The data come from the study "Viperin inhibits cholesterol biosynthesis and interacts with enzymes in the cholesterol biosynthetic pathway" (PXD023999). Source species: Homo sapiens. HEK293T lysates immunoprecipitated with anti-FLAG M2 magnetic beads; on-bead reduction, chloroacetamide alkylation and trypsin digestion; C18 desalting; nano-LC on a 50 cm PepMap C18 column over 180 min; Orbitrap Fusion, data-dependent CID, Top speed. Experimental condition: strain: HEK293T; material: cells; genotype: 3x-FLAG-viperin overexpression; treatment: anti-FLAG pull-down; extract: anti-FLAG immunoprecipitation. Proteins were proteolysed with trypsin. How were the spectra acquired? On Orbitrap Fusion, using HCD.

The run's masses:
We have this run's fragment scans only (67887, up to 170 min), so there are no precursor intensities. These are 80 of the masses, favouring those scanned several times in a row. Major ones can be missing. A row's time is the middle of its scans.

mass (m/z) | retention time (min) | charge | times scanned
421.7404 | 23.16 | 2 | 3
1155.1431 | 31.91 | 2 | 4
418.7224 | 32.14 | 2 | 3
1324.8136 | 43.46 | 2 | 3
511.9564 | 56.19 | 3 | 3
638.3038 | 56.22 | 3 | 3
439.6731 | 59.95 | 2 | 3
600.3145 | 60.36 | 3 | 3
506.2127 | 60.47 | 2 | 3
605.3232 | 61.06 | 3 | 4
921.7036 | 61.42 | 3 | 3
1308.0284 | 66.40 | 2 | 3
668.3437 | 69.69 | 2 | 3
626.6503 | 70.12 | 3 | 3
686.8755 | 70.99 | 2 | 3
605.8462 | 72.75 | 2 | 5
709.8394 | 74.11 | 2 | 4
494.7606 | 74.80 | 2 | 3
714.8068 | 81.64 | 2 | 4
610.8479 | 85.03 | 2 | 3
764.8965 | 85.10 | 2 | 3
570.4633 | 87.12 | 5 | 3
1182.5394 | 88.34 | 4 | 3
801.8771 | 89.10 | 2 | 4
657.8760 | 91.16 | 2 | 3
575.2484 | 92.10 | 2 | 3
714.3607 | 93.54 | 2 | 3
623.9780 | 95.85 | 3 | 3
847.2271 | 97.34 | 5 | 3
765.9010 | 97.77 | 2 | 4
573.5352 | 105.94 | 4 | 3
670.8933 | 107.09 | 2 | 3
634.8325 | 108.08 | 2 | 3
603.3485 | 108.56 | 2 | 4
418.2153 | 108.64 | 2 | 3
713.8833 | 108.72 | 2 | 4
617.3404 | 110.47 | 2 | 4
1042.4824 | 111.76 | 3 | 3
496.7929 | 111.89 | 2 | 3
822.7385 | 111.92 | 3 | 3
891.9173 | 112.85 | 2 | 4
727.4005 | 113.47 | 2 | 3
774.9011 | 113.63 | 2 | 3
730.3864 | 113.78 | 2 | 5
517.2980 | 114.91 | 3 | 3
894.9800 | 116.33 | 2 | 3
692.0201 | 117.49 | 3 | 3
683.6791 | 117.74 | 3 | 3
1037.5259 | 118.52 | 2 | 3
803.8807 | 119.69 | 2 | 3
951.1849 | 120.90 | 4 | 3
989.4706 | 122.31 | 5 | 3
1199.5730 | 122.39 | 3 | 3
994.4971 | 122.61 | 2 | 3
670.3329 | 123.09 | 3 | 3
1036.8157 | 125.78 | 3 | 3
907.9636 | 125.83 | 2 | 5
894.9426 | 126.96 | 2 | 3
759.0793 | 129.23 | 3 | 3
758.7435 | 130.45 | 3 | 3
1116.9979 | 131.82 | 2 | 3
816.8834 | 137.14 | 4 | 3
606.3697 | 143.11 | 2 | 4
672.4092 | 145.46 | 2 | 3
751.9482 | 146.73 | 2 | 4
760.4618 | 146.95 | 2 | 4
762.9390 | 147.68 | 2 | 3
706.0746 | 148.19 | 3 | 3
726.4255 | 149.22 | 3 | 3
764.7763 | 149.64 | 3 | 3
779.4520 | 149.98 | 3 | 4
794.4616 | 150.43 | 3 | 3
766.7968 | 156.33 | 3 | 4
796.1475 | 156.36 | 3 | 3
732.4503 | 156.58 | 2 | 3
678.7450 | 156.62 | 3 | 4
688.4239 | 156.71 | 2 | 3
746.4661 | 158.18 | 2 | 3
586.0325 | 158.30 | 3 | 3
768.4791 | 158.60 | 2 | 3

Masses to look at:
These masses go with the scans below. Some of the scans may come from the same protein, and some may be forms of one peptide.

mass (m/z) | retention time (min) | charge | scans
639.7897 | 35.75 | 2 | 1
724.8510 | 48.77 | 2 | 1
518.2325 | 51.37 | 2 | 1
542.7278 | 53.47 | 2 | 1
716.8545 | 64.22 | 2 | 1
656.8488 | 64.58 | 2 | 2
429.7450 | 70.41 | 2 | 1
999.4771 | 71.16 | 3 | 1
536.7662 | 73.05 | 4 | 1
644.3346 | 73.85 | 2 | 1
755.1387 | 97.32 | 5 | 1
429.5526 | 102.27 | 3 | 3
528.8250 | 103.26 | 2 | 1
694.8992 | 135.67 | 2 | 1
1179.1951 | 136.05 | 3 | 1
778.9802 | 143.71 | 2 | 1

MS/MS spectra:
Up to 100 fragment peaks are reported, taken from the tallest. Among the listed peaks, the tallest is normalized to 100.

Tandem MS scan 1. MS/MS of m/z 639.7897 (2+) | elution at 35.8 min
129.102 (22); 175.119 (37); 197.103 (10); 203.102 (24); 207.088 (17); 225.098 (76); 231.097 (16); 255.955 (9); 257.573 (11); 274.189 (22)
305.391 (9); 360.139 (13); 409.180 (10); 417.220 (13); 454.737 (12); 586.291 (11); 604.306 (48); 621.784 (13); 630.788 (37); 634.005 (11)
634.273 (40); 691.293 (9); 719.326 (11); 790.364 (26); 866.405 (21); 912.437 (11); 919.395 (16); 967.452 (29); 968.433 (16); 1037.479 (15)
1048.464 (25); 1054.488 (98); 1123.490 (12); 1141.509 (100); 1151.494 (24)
Annotated peaks:
1141.509: y10
1054.488: y9
225.098: b2
604.306: y5
175.119: y1
630.788: precursor-H2O 2+
967.452: y8
866.405: y7
207.088: b2-H2O
1123.490: y10-H2O
719.326: y6
586.291: y5-H2O
197.103: a2
Putative peptide: HSSTFDQTAER
Assignment confidence: confident
Protein: TSC22 domain family protein 2 (TSC22D2, O75157)

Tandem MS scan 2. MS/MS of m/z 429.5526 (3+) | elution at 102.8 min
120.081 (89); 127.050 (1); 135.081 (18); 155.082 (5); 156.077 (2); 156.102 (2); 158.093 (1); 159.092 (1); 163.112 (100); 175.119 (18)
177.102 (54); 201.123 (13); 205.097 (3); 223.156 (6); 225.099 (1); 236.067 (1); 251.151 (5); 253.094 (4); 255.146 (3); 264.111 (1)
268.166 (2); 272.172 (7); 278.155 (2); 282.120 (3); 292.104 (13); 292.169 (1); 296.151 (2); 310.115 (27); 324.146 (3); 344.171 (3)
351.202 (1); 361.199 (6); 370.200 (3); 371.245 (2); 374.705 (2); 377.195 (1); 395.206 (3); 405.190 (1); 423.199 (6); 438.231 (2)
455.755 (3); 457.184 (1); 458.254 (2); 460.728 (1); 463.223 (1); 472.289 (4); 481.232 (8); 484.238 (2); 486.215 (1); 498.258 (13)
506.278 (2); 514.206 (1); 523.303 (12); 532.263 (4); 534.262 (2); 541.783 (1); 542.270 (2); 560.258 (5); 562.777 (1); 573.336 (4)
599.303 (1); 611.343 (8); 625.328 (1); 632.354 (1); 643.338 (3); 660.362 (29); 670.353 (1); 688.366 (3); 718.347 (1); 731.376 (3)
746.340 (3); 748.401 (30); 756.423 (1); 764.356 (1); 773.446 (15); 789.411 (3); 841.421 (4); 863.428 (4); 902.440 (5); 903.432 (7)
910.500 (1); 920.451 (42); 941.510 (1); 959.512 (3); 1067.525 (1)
Annotated peaks: nothing assigned
Putative peptide: no confident match

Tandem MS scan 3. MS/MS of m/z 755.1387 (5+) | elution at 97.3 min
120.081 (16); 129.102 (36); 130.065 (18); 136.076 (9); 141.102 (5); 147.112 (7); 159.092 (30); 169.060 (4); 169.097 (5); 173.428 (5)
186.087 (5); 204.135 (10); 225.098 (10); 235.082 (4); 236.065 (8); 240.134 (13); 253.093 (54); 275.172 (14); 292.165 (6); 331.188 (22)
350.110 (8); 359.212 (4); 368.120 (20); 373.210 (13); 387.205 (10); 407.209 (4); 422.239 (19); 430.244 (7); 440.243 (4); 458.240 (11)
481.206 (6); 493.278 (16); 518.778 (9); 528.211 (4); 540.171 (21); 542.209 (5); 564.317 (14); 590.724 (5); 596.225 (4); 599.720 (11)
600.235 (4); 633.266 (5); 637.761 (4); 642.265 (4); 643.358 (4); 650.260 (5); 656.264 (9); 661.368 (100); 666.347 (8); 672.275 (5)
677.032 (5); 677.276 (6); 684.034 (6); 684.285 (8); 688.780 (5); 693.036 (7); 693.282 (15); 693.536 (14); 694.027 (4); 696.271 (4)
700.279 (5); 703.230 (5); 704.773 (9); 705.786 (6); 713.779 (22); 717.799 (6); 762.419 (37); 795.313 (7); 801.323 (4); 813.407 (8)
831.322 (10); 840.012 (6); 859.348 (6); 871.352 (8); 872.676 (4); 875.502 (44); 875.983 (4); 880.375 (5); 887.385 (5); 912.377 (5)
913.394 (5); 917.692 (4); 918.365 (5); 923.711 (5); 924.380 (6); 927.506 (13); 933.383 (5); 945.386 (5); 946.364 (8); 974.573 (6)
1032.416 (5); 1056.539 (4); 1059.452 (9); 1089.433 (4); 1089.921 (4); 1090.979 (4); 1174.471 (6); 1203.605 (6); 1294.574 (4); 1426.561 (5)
Annotated peaks:
129.102: y1-H2O
120.081: F immonium
693.282: b7
373.210: y3
147.112: y1
1203.605: y10
186.087: b2
169.060: b2-NH3
1056.539: y9
696.271: b19 3+
407.209: y7-NH3 2+
Putative peptide: ANTSGDFEKDDDAC(cam)KTEDSDDIHFEPVVQMPEK as its M+2 isotope
Assignment confidence: probable
Protein: RANBP2-like and GRIP domain-containing protein 1 (RGPD1, P0DJD0) (or a close relative)

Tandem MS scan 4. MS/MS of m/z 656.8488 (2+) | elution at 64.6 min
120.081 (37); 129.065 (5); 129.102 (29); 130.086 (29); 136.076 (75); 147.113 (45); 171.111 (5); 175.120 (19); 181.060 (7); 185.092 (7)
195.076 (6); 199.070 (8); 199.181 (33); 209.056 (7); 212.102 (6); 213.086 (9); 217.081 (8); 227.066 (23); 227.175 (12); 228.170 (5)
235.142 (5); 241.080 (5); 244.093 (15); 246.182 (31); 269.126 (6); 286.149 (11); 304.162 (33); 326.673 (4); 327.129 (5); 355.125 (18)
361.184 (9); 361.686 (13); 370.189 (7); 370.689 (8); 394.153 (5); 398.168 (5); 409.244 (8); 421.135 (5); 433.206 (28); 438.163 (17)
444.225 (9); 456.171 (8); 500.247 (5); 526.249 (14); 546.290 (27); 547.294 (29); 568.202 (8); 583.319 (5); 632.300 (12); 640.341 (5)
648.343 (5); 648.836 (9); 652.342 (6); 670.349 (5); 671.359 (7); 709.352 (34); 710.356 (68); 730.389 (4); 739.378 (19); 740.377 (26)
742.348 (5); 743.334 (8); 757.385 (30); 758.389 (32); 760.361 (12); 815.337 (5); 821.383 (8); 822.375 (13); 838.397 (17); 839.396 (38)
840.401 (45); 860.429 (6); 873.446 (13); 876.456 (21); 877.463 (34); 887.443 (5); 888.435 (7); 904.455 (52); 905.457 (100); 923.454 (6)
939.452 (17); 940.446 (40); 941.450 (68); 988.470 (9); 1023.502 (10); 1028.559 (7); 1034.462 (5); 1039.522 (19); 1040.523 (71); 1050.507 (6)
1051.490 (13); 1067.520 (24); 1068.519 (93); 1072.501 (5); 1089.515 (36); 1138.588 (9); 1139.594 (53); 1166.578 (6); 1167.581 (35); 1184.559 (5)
Annotated peaks:
136.076: Y immonium
904.455: b8
147.113: y1
120.081: F immonium
246.182: y2
757.385: b7
129.102: y1-H2O
130.086: y1-NH3
1067.520: b9
876.456: a8
739.378: b7-H2O
1039.522: a9
286.149: b2
1138.588: y10-H2O
409.244: y3
370.189: b7-H2O 2+
269.126: b2-NH3
1166.578: b10
652.342: b6-H2O
583.319: b5
228.170: y2-H2O
670.349: b6
648.343: precursor-NH3 2+
326.673: b6-H2O 2+
Putative peptide: REPTVSSFYVK
Assignment confidence: confident
Protein: Nucleolar complex protein 4 homolog (NOC4L, Q9BVI4)
Another precursor seems to contribute: EDQTEYLEER, 2+, precursor 656.29. Ions: y1 175.120, y2 304.162, y3 433.206, y4 546.290, y5 709.352, y6 838.397

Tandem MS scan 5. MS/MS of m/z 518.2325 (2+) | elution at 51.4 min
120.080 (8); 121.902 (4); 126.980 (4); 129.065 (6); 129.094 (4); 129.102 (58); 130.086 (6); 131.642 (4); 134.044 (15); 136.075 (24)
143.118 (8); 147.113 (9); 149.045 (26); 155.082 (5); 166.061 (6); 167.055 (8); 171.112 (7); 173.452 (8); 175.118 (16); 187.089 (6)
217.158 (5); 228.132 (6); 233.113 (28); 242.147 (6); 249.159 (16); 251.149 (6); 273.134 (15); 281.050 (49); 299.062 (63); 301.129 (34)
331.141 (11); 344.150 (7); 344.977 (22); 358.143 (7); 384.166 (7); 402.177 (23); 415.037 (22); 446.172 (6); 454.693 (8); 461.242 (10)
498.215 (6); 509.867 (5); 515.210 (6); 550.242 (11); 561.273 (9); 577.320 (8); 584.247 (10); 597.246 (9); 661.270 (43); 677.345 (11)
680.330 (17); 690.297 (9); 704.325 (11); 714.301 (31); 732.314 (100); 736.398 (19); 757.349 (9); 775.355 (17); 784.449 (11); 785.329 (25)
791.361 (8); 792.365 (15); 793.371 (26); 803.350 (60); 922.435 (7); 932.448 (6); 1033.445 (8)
Annotated peaks:
732.314: b6
803.350: b7
661.270: b5
301.129: b2
714.301: b6-H2O
233.113: y2
785.329: b7-H2O
136.075: Y immonium
402.177: b3
775.355: a7
134.044: y1
273.134: a2
331.141: b5 2+
358.143: b6-NH3 2+
384.166: b3-H2O
515.210: b4-H2O
498.215: HTMQ internal
Putative peptide: YHTMQAAVD
Assignment confidence: confident
Protein: Nucleolar complex protein 4 homolog (NOC4L, Q9BVI4)

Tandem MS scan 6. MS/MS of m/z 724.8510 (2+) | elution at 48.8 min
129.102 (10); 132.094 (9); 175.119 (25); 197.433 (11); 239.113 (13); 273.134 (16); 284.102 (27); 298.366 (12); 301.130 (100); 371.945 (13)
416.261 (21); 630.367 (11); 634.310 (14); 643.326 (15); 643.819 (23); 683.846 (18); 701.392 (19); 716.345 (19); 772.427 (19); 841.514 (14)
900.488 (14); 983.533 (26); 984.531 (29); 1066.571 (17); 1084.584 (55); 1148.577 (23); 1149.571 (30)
Annotated peaks:
301.130: b2
1149.571: y11 M+1
175.119: y1
1148.577: y11
416.261: y4
772.427: y8
716.345: precursor-NH3 2+
701.392: y7
273.134: a2
643.326: y12 2+
900.488: y9
634.310: y12-H2O 2+
239.113: HT internal
630.367: y6
Putative peptide: YHTM(ox)QAAVDAVAR
Assignment confidence: confident
Protein: Nucleolar complex protein 4 homolog (NOC4L, Q9BVI4)

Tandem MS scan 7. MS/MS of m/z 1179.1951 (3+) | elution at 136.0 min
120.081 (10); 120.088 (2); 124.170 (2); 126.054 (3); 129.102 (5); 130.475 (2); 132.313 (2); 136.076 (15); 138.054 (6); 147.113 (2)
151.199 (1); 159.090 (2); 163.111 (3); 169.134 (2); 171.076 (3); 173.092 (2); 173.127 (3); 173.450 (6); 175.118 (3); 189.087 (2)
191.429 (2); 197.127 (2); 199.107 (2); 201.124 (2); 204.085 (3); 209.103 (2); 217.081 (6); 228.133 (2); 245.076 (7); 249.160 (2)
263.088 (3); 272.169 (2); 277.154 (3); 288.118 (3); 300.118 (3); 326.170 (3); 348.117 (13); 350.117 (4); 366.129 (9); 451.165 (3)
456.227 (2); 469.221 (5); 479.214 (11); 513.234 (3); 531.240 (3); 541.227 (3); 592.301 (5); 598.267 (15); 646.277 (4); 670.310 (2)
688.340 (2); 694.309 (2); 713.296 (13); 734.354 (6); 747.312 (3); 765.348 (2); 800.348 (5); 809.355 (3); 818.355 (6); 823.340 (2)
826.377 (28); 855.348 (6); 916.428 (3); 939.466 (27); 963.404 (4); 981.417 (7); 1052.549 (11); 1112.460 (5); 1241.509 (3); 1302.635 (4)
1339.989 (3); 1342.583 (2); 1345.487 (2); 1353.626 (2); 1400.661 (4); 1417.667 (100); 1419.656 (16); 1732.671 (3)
Annotated peaks:
136.076: Y immonium
120.081: F immonium
469.221: y9 2+
175.118: y1
1353.626: y13
228.133: b2
Putative peptide: NLFFQC(cam)MSQTLPTSN(deam)YFTTVSESLADDSSSR as its M+1 isotope
Assignment confidence: unlikely
Close rivals: EGPGPEDTVQDNLGAAGAEEEQEEHQKC(cam)QQPR as its M+2 isotope (unlikely); NLFFQ(deam)C(cam)MSQTLPTSNYFTTVSESLADDSSSR as its M+1 isotope (unlikely); NLFFQC(cam)MSQ(deam)TLPTSNYFTTVSESLADDSSSR as its M+1 isotope (unlikely)
Protein: Lysine-specific demethylase 3B (KDM3B, Q7LBC6), if the peptide is right

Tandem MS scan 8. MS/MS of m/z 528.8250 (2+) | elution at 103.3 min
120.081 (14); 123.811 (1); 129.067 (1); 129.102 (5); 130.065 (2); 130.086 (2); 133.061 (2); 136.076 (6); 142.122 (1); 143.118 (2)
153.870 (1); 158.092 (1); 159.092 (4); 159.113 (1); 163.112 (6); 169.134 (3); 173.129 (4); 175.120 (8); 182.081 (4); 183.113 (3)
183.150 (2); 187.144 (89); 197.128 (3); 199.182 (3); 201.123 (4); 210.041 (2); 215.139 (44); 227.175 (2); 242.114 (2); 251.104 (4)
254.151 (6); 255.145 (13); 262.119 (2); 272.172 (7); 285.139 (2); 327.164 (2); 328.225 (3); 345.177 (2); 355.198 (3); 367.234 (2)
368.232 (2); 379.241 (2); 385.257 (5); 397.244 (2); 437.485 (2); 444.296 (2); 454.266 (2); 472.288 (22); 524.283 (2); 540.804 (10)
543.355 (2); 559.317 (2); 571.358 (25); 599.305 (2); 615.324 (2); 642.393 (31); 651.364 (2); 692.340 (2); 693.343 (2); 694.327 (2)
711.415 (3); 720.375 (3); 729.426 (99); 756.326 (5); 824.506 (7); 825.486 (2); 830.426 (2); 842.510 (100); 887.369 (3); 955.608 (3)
Annotated peaks:
842.510: y8
729.426: y7
187.144: a2
215.139: b2
642.393: y6
571.358: y5
472.288: y4
255.145: y2-NH3
175.120: y1
272.172: y2
824.506: y8-H2O
385.257: y3
201.123: LS internal
173.129: LS-CO internal
197.128: b2-H2O
711.415: y7-H2O
328.225: b3
199.182: LL-CO internal
183.113: LS-H2O internal
345.177: SAVS internal
397.244: b4-H2O
227.175: LL internal
825.486: y8-NH3
368.232: y3-NH3
158.092: y1-NH3
Putative peptide: TLLSAVSLPR
Assignment confidence: confident
Protein: Nucleolar complex protein 4 homolog (NOC4L, Q9BVI4)

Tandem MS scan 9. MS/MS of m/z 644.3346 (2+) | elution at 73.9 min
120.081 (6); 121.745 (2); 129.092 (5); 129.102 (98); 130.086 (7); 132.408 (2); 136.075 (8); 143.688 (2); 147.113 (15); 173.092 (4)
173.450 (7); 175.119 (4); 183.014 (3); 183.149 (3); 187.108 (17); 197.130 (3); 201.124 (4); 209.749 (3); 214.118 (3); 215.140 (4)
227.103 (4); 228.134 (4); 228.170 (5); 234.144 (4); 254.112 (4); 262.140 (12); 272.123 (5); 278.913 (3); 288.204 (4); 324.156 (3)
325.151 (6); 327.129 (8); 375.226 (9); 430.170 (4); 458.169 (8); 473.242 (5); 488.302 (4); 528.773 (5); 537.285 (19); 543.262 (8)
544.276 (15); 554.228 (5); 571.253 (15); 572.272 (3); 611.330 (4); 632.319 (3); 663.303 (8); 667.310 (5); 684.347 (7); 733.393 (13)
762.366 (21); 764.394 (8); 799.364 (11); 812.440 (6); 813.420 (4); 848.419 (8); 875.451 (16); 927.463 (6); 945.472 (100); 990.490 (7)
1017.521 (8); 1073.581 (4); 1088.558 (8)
Annotated peaks:
945.472: y8
129.102: y1-H2O
537.285: y9 2+
187.108: a2
147.113: y1
571.253: PDNML internal
733.393: y6
262.140: y2
375.226: y3
458.169: PDNM internal
327.129: PDN internal
848.419: y7
130.086: y1-NH3
927.463: y8-H2O
473.242: y8 2+
528.773: y9-NH3 2+
488.302: y4
1073.581: y9
Putative peptide: DVKPDNMLLDK
Assignment confidence: confident
Protein: Rho-associated protein kinase 1 (ROCK1, Q13464) (or a close relative)

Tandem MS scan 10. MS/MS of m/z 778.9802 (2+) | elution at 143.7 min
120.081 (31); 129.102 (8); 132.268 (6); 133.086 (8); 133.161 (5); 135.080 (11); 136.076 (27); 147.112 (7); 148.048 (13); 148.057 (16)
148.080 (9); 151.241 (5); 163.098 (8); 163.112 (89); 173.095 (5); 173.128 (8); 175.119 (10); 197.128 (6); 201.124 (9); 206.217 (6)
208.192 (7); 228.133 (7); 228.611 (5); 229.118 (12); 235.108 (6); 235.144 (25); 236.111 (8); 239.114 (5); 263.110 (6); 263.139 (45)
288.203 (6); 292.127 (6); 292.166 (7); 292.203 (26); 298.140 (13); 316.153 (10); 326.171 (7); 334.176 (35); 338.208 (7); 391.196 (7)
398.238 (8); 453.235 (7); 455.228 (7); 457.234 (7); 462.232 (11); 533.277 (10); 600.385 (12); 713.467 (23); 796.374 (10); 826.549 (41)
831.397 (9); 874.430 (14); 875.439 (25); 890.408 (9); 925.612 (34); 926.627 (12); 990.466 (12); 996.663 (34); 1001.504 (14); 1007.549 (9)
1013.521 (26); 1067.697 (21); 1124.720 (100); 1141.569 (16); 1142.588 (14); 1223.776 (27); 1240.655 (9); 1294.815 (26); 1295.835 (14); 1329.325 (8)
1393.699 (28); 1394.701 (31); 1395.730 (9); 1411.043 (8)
Annotated peaks:
1124.720: y11
263.139: b2
826.549: y7
334.176: b3
996.663: y9
925.612: y8
1223.776: y12
136.076: Y immonium
1294.815: y13
235.144: a2
713.467: y6
1067.697: y10
600.385: y5
175.119: y1
228.133: AVG internal
391.196: YAVG internal
288.203: y2
Putative peptide: VYAVGAAVILAQLLR
Assignment confidence: confident
Protein: Polyprenol dehydrogenase (DHRSX, Q8N5I4)

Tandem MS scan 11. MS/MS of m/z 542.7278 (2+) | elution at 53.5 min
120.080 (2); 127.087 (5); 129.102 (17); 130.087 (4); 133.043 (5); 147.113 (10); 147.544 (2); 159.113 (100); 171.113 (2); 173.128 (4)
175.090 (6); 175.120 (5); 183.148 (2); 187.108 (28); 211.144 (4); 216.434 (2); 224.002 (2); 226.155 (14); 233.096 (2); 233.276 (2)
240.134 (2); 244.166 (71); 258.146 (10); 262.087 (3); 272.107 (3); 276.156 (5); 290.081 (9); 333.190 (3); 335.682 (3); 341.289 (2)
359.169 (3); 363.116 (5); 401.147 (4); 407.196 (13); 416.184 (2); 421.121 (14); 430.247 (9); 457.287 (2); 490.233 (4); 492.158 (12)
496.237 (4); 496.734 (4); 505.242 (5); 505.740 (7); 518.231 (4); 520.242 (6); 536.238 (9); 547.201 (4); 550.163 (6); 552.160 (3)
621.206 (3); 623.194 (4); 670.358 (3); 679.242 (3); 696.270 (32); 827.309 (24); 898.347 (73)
Annotated peaks:
159.113: a2
898.347: y7
696.270: y5
187.108: b2
827.309: y6
129.102: y1-H2O
421.121: MC(cam)E internal
407.196: y3
492.158: AMC(cam)E internal
258.146: b3
147.113: y1
536.238: y4
290.081: C(cam)E internal
550.163: C(cam)EME internal
363.116: AMC(cam) internal
276.156: y2
133.043: C(cam) immonium
130.087: y1-NH3
518.231: y4-H2O
679.242: y5-NH3
552.160: MC(cam)EM internal
262.087: C(cam)E-CO internal
240.134: b3-H2O
171.113: VA internal
Putative peptide: SVAMC(cam)EMEK
Assignment confidence: confident
Protein: Rho-associated protein kinase 1 (ROCK1, Q13464)

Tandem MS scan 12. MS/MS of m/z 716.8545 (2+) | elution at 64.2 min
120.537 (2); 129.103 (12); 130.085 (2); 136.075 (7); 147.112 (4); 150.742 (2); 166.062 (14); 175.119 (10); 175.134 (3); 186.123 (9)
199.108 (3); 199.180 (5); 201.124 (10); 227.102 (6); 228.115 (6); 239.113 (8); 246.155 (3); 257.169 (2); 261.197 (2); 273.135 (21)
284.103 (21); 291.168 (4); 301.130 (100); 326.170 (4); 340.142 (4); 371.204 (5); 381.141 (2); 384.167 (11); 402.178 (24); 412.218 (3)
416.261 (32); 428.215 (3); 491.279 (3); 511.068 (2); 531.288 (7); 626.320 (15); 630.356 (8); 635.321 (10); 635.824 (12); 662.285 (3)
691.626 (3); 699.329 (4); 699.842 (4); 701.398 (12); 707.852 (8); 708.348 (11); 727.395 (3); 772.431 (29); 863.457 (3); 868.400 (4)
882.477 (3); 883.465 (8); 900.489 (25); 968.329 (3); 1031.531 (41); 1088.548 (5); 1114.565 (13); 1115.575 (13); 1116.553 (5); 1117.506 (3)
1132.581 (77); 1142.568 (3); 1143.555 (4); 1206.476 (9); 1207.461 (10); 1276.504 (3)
Against scan 6, the neutral mass is about 15.99 Da lighter. Recurring here: scan 6's b2, y1, y4, y6, y7, y8 and y9. Moved by the same mass, divided by the ion's charge: scan 6's y11 to 1132.581, y12 2+ to 635.321.
Annotated peaks:
301.130: b2
1132.581: y11
1031.531: y10
416.261: y4
772.431: y8
900.489: y9
402.178: b3
273.135: a2
626.320: y12-H2O 2+
1115.575: y11-H2O M+1
1114.565: y11-H2O
701.398: y7
635.824: y12 2+ M+1
708.348: precursor-H2O 2+ M+1
384.167: b3-H2O
175.119: y1
635.321: y12 2+
239.113: HT internal
707.852: precursor-H2O 2+
630.356: y6
883.465: y9-NH3
136.075: Y immonium
531.288: y5
882.477: y9-H2O
246.155: y2
Putative peptide: YHTMQAAVDAVAR
Assignment confidence: confident
Protein: Nucleolar complex protein 4 homolog (NOC4L, Q9BVI4)

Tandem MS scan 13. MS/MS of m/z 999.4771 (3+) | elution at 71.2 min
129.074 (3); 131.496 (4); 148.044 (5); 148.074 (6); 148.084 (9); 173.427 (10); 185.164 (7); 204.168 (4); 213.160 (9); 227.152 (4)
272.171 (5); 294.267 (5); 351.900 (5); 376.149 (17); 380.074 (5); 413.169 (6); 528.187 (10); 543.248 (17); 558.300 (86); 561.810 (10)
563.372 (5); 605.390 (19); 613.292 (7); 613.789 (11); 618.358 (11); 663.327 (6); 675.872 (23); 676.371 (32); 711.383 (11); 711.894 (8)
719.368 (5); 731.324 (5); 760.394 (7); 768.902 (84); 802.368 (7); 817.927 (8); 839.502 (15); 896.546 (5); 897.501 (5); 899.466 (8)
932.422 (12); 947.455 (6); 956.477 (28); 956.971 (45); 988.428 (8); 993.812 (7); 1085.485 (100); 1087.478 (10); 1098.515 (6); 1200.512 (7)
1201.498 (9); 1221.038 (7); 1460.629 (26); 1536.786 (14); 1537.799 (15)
Annotated peaks:
1085.485: y10
558.300: y5
768.902: b14 2+
956.971: b17 2+ M+1
676.371: b12 2+ M+1
956.477: b17 2+
1460.629: y13
675.872: b12 2+
605.390: b5
376.149: DPY internal
543.248: y10 2+
839.502: b7
1537.799: b14 M+1
1536.786: b14
711.383: b13 2+
618.358: b11 2+
561.810: b10 2+
213.160: b2
988.428: y9
185.164: a2
1200.512: y11
760.394: b14-NH3 2+
993.812: precursor-NH3 3+
802.368: y7
947.455: b17-H2O 2+
413.169: PGEE internal
Putative peptide: VLVHRPHGPELDADPYDPGEEDPAQSR
Assignment confidence: confident
Protein: Nucleolar complex protein 4 homolog (NOC4L, Q9BVI4)

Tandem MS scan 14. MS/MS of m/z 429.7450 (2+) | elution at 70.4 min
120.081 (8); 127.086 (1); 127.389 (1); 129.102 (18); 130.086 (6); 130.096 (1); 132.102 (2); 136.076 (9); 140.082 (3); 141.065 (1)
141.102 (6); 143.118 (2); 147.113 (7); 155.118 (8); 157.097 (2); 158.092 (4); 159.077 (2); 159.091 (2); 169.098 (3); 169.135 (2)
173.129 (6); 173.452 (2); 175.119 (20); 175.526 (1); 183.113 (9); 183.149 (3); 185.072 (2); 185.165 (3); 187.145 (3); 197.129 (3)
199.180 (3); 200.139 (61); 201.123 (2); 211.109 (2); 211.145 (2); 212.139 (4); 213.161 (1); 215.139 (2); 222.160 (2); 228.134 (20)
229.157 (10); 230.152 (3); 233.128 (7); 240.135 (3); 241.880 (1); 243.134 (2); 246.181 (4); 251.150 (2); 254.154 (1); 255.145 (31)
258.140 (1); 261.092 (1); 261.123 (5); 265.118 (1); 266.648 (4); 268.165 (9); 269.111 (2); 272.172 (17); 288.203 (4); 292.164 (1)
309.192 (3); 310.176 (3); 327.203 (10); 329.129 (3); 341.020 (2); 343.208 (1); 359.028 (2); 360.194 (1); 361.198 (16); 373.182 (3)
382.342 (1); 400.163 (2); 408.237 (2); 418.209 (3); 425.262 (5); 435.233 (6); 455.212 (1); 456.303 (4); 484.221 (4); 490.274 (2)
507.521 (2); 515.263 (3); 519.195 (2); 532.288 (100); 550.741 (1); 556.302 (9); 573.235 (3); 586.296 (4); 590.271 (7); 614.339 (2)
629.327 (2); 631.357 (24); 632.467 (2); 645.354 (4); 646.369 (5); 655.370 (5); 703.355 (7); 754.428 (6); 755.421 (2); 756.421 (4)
Annotated peaks: nothing assigned
Putative peptide: unknown

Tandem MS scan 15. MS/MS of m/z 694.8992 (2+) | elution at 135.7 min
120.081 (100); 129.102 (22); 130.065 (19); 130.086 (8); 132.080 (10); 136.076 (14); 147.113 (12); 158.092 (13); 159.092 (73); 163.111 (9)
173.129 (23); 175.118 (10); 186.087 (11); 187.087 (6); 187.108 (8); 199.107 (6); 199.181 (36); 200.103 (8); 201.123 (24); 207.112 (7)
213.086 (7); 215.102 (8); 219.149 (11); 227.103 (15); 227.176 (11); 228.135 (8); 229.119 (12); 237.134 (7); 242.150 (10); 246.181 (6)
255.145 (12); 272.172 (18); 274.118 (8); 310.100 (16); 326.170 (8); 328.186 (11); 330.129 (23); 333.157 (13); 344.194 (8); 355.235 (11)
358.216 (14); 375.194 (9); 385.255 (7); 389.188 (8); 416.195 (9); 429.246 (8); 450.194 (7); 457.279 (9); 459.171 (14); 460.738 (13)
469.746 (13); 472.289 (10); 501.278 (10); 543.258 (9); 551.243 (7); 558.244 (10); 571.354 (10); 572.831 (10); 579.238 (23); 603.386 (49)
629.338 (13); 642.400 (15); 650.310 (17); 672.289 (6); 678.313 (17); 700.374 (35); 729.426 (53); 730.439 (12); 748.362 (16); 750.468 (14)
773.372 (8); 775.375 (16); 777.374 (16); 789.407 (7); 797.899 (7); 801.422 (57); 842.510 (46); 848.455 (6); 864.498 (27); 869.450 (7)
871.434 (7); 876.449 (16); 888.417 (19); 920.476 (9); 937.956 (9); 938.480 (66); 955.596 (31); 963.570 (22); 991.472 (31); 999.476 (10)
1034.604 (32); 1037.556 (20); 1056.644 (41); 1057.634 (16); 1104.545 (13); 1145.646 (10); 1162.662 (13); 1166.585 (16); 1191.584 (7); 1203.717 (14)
Relative to scan 8, the neutral mass is about 332.15 Da heavier. The peaks in common include scan 8's y1, y2, y3, y4, y5, y6, y7 and y8.
Annotated peaks:
120.081: F immonium
801.422: b8-NH3
729.426: y7
842.510: y8
1056.644: y10
955.596: y9
272.172: y2
642.400: y6
1203.717: y11
158.092: a2
333.157: b3
255.145: y2-NH3
186.087: b2
571.354: y5
472.289: y4
175.118: y1
416.195: b4-H2O
385.255: y3
Putative peptide: NAFTLLSAVSLPR
Assignment confidence: confident
Protein: Nucleolar complex protein 4 homolog (NOC4L, Q9BVI4)

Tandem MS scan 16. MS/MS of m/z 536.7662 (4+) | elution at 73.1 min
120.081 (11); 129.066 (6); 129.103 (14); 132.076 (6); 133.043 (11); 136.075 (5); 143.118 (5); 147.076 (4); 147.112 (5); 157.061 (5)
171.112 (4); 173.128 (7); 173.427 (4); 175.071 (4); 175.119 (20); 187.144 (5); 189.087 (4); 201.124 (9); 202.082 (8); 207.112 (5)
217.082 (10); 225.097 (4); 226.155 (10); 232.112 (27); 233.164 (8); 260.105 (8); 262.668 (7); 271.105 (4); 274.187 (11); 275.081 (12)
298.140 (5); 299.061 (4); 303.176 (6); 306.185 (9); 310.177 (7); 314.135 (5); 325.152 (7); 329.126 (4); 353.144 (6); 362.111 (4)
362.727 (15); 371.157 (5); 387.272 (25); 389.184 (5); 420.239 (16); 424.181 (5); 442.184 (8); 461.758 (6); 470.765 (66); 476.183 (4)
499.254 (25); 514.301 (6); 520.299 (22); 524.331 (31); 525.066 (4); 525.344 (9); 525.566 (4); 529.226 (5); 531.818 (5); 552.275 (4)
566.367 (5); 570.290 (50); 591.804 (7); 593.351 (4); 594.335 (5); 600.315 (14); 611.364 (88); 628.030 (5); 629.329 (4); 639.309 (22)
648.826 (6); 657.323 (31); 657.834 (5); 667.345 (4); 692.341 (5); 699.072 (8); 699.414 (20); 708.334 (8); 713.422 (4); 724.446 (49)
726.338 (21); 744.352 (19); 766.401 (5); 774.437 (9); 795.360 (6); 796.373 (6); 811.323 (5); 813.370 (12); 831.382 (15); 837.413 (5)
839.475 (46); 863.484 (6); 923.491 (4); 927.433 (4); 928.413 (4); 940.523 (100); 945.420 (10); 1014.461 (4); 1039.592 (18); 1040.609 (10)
Annotated peaks:
940.523: y8
611.364: y5
470.765: y8 2+
570.290: b6
724.446: y6
839.475: y7
657.323: b7
524.331: y4
232.112: C(cam)V-CO internal
499.254: b5
387.272: y3
520.299: y9 2+
639.309: b7-H2O
726.338: b8-H2O
175.119: y1
744.352: b8
1039.592: y9
420.239: y7 2+
362.727: y6 2+
831.382: b9
600.315: y10 2+
813.370: b9-H2O
275.081: NC(cam) internal
133.043: C(cam) immonium
274.187: y2
217.082: TD internal
945.420: b10
226.155: b2
201.124: VT internal
306.185: y5 2+
260.105: C(cam)V internal
202.082: SN internal
262.668: y4 2+
591.804: y10-NH3 2+
173.128: VT-CO internal
310.177: b3-NH3
129.066: GA internal
648.826: y11-NH3 2+
461.758: y8-H2O 2+
529.226: PTDGAS internal
314.135: PTD internal
371.157: PTDG internal
157.061: SS-H2O internal
692.341: y12-NH3 2+
594.335: y5-NH3
476.183: C(cam)VTD internal
189.087: TD-CO internal
147.076: SS-CO internal
593.351: y5-H2O
362.111: SNC(cam) internal
225.097: SH internal
175.071: SS internal
629.329: a7
552.275: b6-H2O
923.491: y8-NH3
Putative peptide: KPTDGASSSNC(cam)VTDISHLVR
Assignment confidence: confident
Protein: Nuclear autoantigenic sperm protein (NASP, P49321)

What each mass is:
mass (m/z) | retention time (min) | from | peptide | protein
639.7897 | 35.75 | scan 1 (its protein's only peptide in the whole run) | HSSTFDQTAER | TSC22D2 (rests on one peptide)
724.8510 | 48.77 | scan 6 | YHTM(ox)QAAVDAVAR | NOC4L
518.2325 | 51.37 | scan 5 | YHTMQAAVD | NOC4L
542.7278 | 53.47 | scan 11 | SVAMC(cam)EMEK | ROCK1
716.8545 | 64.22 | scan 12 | YHTMQAAVDAVAR | NOC4L
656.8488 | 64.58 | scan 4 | REPTVSSFYVK | NOC4L
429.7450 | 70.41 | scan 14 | not assigned | -
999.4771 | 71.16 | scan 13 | VLVHRPHGPELDADPYDPGEEDPAQSR | NOC4L
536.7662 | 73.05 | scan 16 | KPTDGASSSNC(cam)VTDISHLVR | NASP
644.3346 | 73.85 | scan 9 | DVKPDNMLLDK | ROCK1 (or a close relative)
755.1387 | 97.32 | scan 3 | ANTSGDFEKDDDAC(cam)KTEDSDDIHFEPVVQMPEK as its M+2 isotope | RGPD1 (or a close relative)
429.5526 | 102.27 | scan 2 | not assigned | -
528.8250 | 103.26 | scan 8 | TLLSAVSLPR | NOC4L
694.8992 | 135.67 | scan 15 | NAFTLLSAVSLPR | NOC4L
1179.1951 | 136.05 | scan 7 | NLFFQC(cam)MSQTLPTSN(deam)YFTTVSESLADDSSSR as its M+1 isotope (only a guess) | KDM3B, if the peptide is right
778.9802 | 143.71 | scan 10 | VYAVGAAVILAQLLR | DHRSX

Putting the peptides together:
- Scans 4, 5, 6, 8, 12, 13 and 15: 6 peptides of Nucleolar complex protein 4 homolog (NOC4L, Q9BVI4). These scans cover residues 182-194, 209-232 and 403-429 of its 516 residues.
- Scans 9 and 11: 2 peptides of Rho-associated protein kinase 1 (ROCK1, Q13464). These scans cover residues 198-208 and 710-718 of its 1354 residues. 1 of the peptides could also come from a close relative.